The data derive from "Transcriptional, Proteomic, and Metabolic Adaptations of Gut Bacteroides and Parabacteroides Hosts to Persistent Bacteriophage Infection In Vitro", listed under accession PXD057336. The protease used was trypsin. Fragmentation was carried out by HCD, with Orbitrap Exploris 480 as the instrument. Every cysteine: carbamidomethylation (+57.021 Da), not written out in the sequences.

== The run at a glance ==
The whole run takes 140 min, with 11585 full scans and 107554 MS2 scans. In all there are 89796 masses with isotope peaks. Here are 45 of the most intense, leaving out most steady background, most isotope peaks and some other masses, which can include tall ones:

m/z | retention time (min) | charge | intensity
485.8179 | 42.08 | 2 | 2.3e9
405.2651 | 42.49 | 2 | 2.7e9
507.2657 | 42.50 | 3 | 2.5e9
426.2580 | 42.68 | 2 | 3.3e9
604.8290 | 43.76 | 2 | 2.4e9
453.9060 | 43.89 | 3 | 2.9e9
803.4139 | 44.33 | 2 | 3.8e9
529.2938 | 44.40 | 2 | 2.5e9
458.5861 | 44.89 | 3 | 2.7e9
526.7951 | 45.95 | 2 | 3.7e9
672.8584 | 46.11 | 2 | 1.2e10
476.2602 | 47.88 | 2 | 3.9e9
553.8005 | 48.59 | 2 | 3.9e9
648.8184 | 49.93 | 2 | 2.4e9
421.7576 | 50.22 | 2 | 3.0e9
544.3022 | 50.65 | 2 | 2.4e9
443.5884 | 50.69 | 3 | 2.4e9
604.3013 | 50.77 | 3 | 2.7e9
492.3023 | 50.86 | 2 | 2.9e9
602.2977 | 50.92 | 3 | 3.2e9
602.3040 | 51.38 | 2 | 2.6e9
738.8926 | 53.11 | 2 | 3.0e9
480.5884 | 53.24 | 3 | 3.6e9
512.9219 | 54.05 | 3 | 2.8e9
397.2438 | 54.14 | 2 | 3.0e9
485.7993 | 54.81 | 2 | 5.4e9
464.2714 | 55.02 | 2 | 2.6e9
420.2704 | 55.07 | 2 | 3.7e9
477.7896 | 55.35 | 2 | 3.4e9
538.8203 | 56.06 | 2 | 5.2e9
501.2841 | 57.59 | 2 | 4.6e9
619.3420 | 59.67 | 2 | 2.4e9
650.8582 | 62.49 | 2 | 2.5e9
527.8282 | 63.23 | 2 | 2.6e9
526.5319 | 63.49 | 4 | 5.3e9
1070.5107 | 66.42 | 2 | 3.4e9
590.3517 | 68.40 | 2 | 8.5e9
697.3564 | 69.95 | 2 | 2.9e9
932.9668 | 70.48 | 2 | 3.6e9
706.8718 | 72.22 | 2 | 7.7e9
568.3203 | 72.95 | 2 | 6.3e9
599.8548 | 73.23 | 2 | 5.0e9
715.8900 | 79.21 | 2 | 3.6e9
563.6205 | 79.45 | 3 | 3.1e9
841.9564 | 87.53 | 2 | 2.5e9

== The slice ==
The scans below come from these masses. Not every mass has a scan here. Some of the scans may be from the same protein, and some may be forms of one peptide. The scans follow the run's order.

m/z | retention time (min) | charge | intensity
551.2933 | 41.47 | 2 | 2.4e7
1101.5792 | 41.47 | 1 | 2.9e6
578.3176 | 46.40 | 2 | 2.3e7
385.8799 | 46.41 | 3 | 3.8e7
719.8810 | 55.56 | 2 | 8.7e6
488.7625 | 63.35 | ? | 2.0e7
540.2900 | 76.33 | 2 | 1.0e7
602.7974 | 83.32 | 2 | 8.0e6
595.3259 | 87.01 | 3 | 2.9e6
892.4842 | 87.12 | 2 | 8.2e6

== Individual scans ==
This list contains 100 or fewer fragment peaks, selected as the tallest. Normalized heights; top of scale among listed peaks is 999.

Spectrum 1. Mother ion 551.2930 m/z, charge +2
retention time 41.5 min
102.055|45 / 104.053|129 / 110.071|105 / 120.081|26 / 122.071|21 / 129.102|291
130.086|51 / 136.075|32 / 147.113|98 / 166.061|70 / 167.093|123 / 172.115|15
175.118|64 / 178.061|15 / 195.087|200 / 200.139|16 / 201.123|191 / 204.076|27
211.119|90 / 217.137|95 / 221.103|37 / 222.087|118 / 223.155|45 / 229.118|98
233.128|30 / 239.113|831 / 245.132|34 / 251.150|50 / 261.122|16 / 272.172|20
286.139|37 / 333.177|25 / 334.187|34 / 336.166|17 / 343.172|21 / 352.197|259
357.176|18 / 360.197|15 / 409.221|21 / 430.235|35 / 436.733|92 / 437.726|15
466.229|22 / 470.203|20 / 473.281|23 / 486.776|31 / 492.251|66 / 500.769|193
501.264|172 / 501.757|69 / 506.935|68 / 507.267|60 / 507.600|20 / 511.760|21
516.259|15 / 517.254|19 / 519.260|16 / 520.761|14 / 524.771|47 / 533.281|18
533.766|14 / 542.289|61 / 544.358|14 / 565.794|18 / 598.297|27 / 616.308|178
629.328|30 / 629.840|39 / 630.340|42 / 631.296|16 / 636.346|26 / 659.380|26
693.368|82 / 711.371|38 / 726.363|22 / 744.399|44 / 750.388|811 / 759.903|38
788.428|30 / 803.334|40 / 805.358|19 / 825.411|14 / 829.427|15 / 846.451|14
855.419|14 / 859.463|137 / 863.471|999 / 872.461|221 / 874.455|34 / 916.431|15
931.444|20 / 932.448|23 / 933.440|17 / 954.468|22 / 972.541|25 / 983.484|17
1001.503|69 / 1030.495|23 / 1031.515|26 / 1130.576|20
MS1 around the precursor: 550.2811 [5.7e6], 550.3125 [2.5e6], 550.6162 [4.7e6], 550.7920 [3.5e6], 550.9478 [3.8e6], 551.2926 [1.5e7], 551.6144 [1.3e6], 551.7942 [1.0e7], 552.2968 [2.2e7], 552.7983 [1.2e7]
Interpreted peaks:
* 863.471 = y8
* 239.113 = b2
* 750.388 = y7
* 352.197 = b3
* 500.769 = y9 2+
* 110.071 = imm H
* 211.119 = a2
* 693.368 = y6
* 492.251 = y9-NH3 2+
* 175.118 = y1
* 542.289 = p-H2O 2+
* 251.150 = HL internal
* 223.155 = HL-CO internal
* 221.103 = b2-H2O
* 334.187 = b3-H2O
* 136.075 = imm Y
* 636.346 = y5
* 473.281 = y4
* 409.221 = b4
* 343.172 = y3-NH3
* 360.197 = y3
* 846.451 = y8-NH3
ID: THLGGYINAR (0.99)
Source protein: TIGR02453 family protein (HMPREF2531_02227, A0A139LI49, Bacteroides intestinalis)

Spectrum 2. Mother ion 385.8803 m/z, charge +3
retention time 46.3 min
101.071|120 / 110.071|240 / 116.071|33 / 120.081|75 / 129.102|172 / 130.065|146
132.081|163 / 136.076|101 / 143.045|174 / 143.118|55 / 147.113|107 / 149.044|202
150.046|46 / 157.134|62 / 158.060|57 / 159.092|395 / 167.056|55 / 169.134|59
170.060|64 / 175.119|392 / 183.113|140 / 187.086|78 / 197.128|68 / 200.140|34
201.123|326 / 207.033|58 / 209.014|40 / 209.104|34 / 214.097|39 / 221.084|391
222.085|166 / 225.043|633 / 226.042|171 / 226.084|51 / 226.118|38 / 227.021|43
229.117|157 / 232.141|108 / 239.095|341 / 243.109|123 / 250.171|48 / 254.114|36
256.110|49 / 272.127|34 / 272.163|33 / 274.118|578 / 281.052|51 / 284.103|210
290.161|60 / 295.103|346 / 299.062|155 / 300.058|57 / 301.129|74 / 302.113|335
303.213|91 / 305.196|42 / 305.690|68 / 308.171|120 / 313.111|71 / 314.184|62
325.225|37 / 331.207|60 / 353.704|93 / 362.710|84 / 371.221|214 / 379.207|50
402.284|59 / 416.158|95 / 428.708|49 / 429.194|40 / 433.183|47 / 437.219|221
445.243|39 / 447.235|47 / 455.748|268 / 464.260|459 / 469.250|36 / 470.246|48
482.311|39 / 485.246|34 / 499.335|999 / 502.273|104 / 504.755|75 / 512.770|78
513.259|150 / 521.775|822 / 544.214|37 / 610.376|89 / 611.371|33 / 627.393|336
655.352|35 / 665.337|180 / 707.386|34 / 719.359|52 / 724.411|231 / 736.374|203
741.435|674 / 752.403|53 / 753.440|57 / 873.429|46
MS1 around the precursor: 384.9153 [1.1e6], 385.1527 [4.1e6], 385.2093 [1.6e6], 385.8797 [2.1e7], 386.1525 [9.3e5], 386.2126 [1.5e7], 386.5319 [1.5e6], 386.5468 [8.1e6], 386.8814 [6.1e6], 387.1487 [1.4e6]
Interpreted peaks:
* 499.335 = y4
* 521.775 = y8 2+
* 741.435 = y6
* 274.118 = DW-CO internal
* 464.260 = y7 2+
* 159.092 = imm W
* 175.119 = y1
* 627.393 = y5
* 302.113 = DW internal
* 201.123 = a2
* 455.748 = y7-NH3 2+
* 724.411 = y6-NH3
* 371.221 = y6 2+
* 229.117 = b2
* 513.259 = y8-NH3 2+
* 243.109 = NQ internal
* 101.071 = imm Q
* 416.158 = DWN internal
* 303.213 = y2
* 362.710 = y6-NH3 2+
* 512.770 = y8-H2O 2+
* 301.129 = WN internal
* 305.690 = y5-NH3 2+
* 197.128 = PV internal
* 169.134 = PV-CO internal
* 402.284 = y3
* 250.171 = y4 2+
* 482.311 = y4-NH3
* 226.118 = QP internal
* 325.225 = PVK internal
* 544.214 = DWNQ internal
ID: IDWNQPVKR (0.99)
Source protein: Methionyl-tRNA formyltransferase (fmt, A0A4Q5HA89, Bacteroides intestinalis)
Likely co-fragmented peptide: LGIHAYGNVGR/3 at m/z 386.21, with y2 232.141, y3 331.207, y5 502.273, b6 655.352, y6 665.337, y7 736.374, y8 873.429

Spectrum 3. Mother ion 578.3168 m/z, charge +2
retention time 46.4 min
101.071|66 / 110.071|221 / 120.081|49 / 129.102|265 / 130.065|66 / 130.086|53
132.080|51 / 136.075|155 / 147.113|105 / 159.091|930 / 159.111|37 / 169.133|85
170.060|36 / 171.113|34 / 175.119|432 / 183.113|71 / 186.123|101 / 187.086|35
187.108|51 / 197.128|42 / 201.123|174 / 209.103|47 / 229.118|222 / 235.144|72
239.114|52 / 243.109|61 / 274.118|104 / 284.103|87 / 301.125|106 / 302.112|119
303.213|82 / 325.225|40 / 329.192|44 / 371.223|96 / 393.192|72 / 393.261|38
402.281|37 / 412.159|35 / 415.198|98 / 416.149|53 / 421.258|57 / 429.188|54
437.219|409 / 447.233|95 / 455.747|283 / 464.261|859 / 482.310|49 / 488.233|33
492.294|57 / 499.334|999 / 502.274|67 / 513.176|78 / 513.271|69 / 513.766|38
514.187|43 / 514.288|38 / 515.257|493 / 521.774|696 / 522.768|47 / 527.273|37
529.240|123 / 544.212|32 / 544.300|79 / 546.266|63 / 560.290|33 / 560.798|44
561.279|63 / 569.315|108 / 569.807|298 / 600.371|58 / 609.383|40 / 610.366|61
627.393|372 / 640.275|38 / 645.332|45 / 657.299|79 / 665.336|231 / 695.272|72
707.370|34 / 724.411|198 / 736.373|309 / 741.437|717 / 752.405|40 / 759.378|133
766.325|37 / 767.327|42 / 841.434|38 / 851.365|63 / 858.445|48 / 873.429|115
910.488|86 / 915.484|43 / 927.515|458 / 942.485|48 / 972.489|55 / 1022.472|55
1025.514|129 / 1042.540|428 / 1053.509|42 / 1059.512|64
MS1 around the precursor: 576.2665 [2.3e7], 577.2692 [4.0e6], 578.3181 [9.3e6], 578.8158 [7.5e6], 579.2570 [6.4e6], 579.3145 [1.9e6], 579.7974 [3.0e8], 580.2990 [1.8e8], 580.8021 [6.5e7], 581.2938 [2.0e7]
The same neutral mass as scan 2, in a different charge state and at about the same time. Shared peaks include scan 2's y2, y3, y4, y5, y6, y6 2+, y7 2+ and y8 2+.
Interpreted peaks:
* 499.334 = y4
* 159.091 = imm W
* 464.261 = y7 2+
* 741.437 = y6
* 521.774 = y8 2+
* 927.515 = y7
* 175.119 = y1
* 1042.540 = y8
* 627.393 = y5
* 569.807 = p-NH3 2+
* 455.747 = y7-NH3 2+
* 229.118 = b2
* 724.411 = y6-NH3
* 201.123 = a2
* 1025.514 = y8-NH3
* 529.240 = b4
* 302.112 = DW internal
* 569.315 = p-H2O 2+
* 274.118 = DW-CO internal
* 415.198 = b3
* 371.223 = y6 2+
* 910.488 = y7-NH3
* 169.133 = PV-CO internal
* 303.213 = y2
* 657.299 = b5
* 101.071 = imm Q
* 610.366 = y5-NH3
* 243.109 = NQ internal
* 429.188 = WNQ internal
* 482.310 = y4-NH3
* 197.128 = PV internal
* 325.225 = PVK internal
* 640.275 = b5-NH3
* 402.281 = y3
* 544.212 = DWNQ internal
ID: IDWNQPVKR (0.99)
Source protein: Methionyl-tRNA formyltransferase (fmt, A0A4Q5HA89, Bacteroides intestinalis)

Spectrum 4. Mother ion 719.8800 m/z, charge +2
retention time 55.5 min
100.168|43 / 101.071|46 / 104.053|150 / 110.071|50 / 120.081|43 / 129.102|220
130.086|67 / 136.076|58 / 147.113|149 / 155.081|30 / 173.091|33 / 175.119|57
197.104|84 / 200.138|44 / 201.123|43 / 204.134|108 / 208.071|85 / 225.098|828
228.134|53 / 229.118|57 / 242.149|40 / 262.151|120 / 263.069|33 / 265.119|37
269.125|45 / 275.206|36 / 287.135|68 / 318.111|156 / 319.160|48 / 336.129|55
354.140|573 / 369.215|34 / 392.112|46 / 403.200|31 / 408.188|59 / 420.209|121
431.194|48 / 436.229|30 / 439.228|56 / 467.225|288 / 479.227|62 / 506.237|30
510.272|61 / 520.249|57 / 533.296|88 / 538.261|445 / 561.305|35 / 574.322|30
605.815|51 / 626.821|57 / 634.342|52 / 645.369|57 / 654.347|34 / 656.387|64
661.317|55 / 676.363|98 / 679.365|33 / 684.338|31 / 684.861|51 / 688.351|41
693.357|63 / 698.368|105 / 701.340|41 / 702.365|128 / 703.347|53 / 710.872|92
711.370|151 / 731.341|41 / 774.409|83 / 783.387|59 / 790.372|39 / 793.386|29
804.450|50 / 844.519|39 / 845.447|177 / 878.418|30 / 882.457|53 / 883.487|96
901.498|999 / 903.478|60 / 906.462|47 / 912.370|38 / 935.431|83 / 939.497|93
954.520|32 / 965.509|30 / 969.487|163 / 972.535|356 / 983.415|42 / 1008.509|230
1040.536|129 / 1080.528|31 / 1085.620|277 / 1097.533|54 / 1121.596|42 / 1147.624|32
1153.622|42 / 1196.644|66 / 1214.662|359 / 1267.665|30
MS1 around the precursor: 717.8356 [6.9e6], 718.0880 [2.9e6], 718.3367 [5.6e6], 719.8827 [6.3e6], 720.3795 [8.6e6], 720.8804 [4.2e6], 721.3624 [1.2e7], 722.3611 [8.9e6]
Interpreted peaks:
* 901.498 = y9
* 225.098 = b2
* 354.140 = b3
* 538.261 = b5
* 1214.662 = y12
* 972.535 = y10
* 467.225 = b4
* 1085.620 = y11
* 129.102 = y1-H2O
* 711.370 = p-NH3 2+
* 147.113 = y1
* 420.209 = y4
* 204.134 = y2
* 676.363 = y13 2+
* 883.487 = y9-H2O
* 710.872 = p-H2O 2+
* 533.296 = y5
* 197.104 = a2
* 130.086 = y1-NH3
* 1196.644 = y12-H2O
* 520.249 = b5-H2O
* 439.228 = a4
* 336.129 = b3-H2O
* 804.450 = y8
* 110.071 = imm H
* 319.160 = y3
* 906.462 = b9
* 369.215 = PGTL internal
* 954.520 = y10-H2O
* 155.081 = PG internal
* 793.386 = b8
ID: SHELAPGTLLTDGK (0.99)
Source protein: Methionyl-tRNA formyltransferase (fmt, A0A4Q5HA89, Bacteroides intestinalis)
Likely co-fragmented peptide: ADMLYAEIDRNK/2 at m/z 719.85, with b3 318.111, b4 431.194, y5 645.369, y6 774.409, y7 845.447, y8 1008.509, y9 1121.596

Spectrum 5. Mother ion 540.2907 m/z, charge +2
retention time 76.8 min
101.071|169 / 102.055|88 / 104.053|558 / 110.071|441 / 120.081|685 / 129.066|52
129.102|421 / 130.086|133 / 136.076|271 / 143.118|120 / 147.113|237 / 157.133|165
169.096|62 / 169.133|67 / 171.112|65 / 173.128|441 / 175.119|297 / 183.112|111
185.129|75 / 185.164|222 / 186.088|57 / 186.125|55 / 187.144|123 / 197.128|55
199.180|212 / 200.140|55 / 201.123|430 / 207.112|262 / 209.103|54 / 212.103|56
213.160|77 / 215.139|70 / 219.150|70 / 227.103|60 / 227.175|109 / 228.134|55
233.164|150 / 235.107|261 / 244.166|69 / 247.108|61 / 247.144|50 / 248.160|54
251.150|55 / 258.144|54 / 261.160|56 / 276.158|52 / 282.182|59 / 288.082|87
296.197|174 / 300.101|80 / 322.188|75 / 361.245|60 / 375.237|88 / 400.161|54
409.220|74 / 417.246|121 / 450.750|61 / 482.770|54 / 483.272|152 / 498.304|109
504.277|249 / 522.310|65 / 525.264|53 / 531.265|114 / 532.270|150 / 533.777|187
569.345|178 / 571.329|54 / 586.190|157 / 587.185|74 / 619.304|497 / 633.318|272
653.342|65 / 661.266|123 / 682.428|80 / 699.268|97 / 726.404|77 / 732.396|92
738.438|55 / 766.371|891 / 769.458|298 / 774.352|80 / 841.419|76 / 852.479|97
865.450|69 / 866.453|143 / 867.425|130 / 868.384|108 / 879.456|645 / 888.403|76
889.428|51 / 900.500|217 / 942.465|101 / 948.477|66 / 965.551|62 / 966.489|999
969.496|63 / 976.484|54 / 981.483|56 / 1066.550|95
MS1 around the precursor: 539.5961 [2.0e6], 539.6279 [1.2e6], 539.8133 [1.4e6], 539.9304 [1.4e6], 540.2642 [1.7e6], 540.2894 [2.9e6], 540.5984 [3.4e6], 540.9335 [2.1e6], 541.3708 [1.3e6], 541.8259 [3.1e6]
Interpreted peaks:
* 966.489 = y8
* 766.371 = y6
* 120.081 = imm F
* 879.456 = y7
* 619.304 = y5
* 173.128 = a2
* 201.123 = b2
* 175.119 = y1
* 504.277 = y4
* 296.197 = b3-H2O
* 183.112 = b2-H2O
* 102.055 = imm E
* 375.237 = y3
* 948.477 = y8-H2O
ID: ISLFDESIR (0.99)
Source protein: TIGR02453 family protein (HMPREF2531_02227, A0A139LI49, Bacteroides intestinalis)
Likely co-fragmented peptide: QGMDDGIMSIAHLTK/3 at m/z 539.60, with y1 147.113, b2 186.088, y2 248.160, y3 361.245, y4 498.304, y6 682.428, y7 769.458, y8 900.500

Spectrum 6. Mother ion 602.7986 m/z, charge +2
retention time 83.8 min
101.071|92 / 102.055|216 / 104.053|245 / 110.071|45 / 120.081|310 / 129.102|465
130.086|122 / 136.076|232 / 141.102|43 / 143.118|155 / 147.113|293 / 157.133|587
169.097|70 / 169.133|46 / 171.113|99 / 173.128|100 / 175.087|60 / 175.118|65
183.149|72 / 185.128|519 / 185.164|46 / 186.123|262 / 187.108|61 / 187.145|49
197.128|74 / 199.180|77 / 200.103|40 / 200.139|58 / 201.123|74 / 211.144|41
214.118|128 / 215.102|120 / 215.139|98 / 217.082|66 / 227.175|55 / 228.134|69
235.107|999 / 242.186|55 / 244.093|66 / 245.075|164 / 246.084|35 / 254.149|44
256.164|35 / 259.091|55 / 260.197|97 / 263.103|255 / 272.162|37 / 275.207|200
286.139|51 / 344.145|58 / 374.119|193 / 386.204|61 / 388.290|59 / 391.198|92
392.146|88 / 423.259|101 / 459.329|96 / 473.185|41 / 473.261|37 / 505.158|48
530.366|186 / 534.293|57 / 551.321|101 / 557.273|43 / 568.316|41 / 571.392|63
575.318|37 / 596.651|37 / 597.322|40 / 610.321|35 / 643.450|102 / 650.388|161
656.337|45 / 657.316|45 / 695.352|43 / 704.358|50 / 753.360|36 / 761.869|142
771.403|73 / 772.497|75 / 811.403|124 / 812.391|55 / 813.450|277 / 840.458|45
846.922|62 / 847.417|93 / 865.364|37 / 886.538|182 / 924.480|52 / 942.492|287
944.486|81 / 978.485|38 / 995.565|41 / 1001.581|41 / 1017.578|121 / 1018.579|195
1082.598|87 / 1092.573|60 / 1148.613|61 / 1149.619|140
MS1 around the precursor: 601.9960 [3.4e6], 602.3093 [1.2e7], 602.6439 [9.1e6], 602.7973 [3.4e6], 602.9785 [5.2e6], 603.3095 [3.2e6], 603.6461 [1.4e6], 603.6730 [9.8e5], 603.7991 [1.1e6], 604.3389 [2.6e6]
Interpreted peaks:
* 235.107 = a2
* 129.102 = y1-H2O
* 120.081 = imm F
* 147.113 = y1
* 942.492 = y7
* 813.450 = y6
* 263.103 = b2
* 136.076 = imm Y
* 102.055 = imm E
* 650.388 = y5
* 130.086 = y1-NH3
* 551.321 = y4
* 423.259 = y3
* 260.197 = y2
* 101.071 = imm Q
* 391.198 = YVQ internal
* 392.146 = b3
* 534.293 = y4-NH3
* 242.186 = y2-H2O
* 924.480 = y7-H2O
ID: DFEYVQYLK (0.99)
Source protein: TIGR02453 family protein (HMPREF2531_02227, A0A139LI49, Bacteroides intestinalis)
Likely co-fragmented peptide: LAVDEEMMNEIAAIKK/3 at m/z 602.31, with b2 185.128, y2 275.207, y3 388.290, y4 459.329, y5 530.366, y6 643.450, y7 772.497, y8 886.538, y9 1017.578, y10 1148.613

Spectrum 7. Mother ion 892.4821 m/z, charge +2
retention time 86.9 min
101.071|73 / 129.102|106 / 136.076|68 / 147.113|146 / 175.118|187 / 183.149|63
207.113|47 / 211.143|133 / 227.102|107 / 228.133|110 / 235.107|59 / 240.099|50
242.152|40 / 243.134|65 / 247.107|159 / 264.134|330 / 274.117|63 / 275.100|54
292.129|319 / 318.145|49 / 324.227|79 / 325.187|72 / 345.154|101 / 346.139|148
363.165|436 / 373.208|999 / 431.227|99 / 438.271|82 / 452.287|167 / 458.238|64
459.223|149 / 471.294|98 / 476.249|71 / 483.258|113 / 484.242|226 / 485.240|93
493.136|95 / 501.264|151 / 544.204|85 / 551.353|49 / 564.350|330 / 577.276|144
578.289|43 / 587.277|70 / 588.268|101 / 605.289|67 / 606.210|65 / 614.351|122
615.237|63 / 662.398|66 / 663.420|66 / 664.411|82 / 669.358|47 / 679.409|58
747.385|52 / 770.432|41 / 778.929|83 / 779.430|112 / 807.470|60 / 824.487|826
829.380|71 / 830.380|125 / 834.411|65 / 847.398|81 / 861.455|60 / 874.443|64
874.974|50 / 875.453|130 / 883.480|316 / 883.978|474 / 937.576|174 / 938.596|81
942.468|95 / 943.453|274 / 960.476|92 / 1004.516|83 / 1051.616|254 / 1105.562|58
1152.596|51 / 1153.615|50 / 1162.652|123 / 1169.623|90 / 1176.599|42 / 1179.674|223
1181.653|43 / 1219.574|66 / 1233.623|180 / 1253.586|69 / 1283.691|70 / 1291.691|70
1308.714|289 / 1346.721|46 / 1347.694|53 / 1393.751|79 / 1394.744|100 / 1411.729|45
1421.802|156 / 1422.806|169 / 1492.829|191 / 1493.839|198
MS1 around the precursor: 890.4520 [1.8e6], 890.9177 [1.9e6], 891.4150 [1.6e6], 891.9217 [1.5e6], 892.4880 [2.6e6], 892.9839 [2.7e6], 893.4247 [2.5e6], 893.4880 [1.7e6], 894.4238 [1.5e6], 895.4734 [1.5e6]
Interpreted peaks:
* 373.208 = y3
* 824.487 = y7
* 883.978 = p-NH3 2+
* 363.165 = b3
* 264.134 = a2
* 292.129 = b2
* 883.480 = p-H2O 2+
* 1308.714 = y11
* 943.453 = b8-NH3
* 1051.616 = y9
* 484.242 = y4-NH3
* 1179.674 = y10
* 1493.839 = y13 iso1
* 1492.829 = y13
* 937.576 = y8
* 1422.806 = y12 iso1
* 452.287 = PLLQ internal
* 1421.802 = y12
* 501.264 = y4
* 459.223 = b4-NH3
* 346.139 = b3-NH3
* 147.113 = y1
* 211.143 = LP internal
* 1162.652 = y10-NH3
* 614.351 = y5
* 483.258 = y4-H2O
* 228.133 = NL internal
* 227.102 = PE internal
* 129.102 = y1-H2O
* 345.154 = b3-H2O
* 588.268 = b5-NH3
* 1394.744 = b12-NH3
* 942.468 = b8-H2O
* 960.476 = b8
* 438.271 = NLPL internal
* 847.398 = b7
* 324.227 = LPL internal
* 1393.751 = b12-H2O
* 101.071 = a1
* 325.187 = NLP internal
* 476.249 = b4
* 829.380 = b7-H2O
* 1291.691 = y11-NH3
* 1283.691 = b11
* 587.277 = b5-H2O
* 136.076 = imm Y
* 605.289 = b5
* 243.134 = LE internal
* 458.238 = b4-H2O
* 183.149 = LP-CO internal
* 274.117 = b2-H2O
* 235.107 = YA internal
* 275.100 = b2-NH3
* 1152.596 = b10-H2O
* 207.113 = YA-CO internal
* 242.152 = LQ internal
ID: QYALEQNLPLLQPEK (0.99)
Source protein: Methionyl-tRNA formyltransferase (fmt, A0A4Q5HA89, Bacteroides intestinalis)

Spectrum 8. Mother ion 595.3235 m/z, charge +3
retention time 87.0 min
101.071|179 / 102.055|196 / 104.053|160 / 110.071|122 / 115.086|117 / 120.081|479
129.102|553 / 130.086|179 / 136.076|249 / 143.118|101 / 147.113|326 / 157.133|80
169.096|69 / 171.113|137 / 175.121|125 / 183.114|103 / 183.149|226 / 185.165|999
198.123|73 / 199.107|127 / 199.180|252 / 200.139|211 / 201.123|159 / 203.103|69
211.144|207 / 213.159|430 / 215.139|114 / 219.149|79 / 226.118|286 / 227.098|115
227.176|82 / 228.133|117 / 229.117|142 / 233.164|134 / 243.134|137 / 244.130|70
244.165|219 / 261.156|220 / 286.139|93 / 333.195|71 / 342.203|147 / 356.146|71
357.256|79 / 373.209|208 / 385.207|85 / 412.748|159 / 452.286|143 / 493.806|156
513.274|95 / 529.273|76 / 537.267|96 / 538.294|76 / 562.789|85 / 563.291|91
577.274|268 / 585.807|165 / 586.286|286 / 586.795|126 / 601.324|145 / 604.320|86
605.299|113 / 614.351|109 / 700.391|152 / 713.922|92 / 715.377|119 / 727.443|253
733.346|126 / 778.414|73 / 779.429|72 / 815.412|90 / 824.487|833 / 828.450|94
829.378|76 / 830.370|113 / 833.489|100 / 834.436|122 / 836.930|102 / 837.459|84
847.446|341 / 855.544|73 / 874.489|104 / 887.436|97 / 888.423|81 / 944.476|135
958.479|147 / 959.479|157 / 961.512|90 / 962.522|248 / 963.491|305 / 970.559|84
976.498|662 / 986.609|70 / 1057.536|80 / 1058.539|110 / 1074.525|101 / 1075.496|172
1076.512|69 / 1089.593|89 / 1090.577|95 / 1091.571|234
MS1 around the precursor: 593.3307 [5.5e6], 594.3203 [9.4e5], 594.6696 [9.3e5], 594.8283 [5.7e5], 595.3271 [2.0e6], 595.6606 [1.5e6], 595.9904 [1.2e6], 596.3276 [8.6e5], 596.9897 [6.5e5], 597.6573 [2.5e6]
The same neutral mass as scan 7, in a different charge state and at about the same time. Recurring here: scan 7's b5, y1, y3, y5 and y7.
Interpreted peaks:
* 824.487 = y7
* 129.102 = y1-H2O
* 147.113 = y1
* 727.443 = y6
* 136.076 = imm Y
* 373.209 = y3
* 102.055 = imm E
* 101.071 = a1
* 130.086 = y1-NH3
* 412.748 = y7 2+
* 733.346 = b6
* 830.370 = b7-NH3
* 605.299 = b5
* 614.351 = y5
* 828.450 = y14 2+
* 1057.536 = b9
* 829.378 = b7-H2O
ID: QYALEQNLPLLQPEK (0.99)
Source protein: Methionyl-tRNA formyltransferase (fmt, A0A4Q5HA89, Bacteroides intestinalis)

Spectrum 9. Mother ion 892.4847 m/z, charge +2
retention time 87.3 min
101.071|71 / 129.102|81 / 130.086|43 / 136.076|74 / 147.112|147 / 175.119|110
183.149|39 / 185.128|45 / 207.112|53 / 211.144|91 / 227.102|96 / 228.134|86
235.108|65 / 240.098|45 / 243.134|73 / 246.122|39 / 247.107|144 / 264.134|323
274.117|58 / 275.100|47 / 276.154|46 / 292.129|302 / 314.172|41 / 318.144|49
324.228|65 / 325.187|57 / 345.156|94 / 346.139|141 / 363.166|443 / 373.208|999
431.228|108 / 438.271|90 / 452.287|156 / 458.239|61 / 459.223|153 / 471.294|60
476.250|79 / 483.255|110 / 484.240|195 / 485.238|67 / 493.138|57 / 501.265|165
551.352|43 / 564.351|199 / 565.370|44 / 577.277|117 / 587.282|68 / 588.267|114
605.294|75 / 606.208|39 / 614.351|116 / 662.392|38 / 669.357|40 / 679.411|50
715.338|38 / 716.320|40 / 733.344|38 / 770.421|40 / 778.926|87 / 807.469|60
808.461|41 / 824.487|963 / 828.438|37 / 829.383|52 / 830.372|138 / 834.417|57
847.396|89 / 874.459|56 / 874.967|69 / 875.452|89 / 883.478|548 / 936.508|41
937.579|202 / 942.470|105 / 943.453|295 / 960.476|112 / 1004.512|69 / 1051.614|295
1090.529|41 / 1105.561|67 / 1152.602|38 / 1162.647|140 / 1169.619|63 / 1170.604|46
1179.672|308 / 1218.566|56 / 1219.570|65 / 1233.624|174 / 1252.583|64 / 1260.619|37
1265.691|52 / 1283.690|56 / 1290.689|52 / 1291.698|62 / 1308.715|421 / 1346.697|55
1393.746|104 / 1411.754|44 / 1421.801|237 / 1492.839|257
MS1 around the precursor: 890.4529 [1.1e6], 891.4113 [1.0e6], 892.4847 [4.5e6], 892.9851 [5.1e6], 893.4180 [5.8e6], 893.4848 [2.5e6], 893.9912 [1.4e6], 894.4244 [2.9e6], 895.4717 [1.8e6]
The same precursor as scan 7 and at about the same time. Shared peaks include scan 7's y5, y7, y8, y9, y10, y11, y12 and y13.
Interpreted peaks:
* 373.208 = y3
* 824.487 = y7
* 883.478 = p-H2O 2+
* 363.166 = b3
* 1308.715 = y11
* 264.134 = a2
* 1179.672 = y10
* 292.129 = b2
* 943.453 = b8-NH3
* 1051.614 = y9
* 1492.839 = y13
* 1421.801 = y12
* 937.579 = y8
* 484.240 = y4-NH3
* 501.265 = y4
* 452.287 = PLLQ internal
* 459.223 = b4-NH3
* 147.112 = y1
* 346.139 = b3-NH3
* 1162.647 = y10-NH3
* 830.372 = b7-NH3
* 614.351 = y5
* 588.267 = b5-NH3
* 960.476 = b8
* 483.255 = y4-H2O
* 942.470 = b8-H2O
* 1393.746 = b12-H2O
* 227.102 = PE internal
* 345.156 = b3-H2O
* 211.144 = LP internal
* 438.271 = NLPL internal
* 847.396 = b7
* 228.134 = NL internal
* 129.102 = y1-H2O
* 476.250 = b4
* 605.294 = b5
* 136.076 = imm Y
* 243.134 = LE internal
* 101.071 = a1
* 587.282 = b5-H2O
* 485.238 = LEQN internal
* 324.228 = LPL internal
* 235.108 = YA internal
* 1291.698 = y11-NH3
* 458.239 = b4-H2O
* 274.117 = b2-H2O
* 325.187 = NLP internal
* 1283.690 = b11
* 207.112 = YA-CO internal
* 1265.691 = b11-H2O
* 829.383 = b7-H2O
* 275.100 = b2-NH3
* 276.154 = y2
* 1170.604 = b10
* 185.128 = AL internal
* 1411.754 = b12
* 130.086 = y1-NH3
* 314.172 = ALE internal
* 716.320 = b6-NH3
* 183.149 = LP-CO internal
* 715.338 = b6-H2O
* 733.344 = b6
* 1152.602 = b10-H2O
ID: QYALEQNLPLLQPEK (0.99)
Source protein: Methionyl-tRNA formyltransferase (fmt, A0A4Q5HA89, Bacteroides intestinalis)

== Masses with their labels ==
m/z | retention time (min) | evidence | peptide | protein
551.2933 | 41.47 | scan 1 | THLGGYINAR | TIGR02453 family protein (A0A139LI49)
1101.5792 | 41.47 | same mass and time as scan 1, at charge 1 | THLGGYINAR | TIGR02453 family protein (A0A139LI49)
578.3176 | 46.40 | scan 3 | IDWNQPVKR | fmt
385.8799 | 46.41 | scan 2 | IDWNQPVKR | fmt
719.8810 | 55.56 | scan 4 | SHELAPGTLLTDGK | fmt
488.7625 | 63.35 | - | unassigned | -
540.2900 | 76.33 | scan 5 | ISLFDESIR | TIGR02453 family protein (A0A139LI49)
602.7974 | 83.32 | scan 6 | DFEYVQYLK | TIGR02453 family protein (A0A139LI49)
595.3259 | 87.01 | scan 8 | QYALEQNLPLLQPEK | fmt
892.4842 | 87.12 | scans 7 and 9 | QYALEQNLPLLQPEK | fmt

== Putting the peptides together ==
- Scans 1, 5 and 6: 3 peptides of TIGR02453 family protein (HMPREF2531_02227, A0A139LI49, Bacteroides intestinalis). These scans cover residues 83-91, 117-126 and 203-211 of its 257 residues.
- Scans 2, 3, 4, 7, 8 and 9: 3 peptides of Methionyl-tRNA formyltransferase (fmt, A0A4Q5HA89, Bacteroides intestinalis). These scans cover residues 56-70, 220-228 and 267-280 of its 323 residues.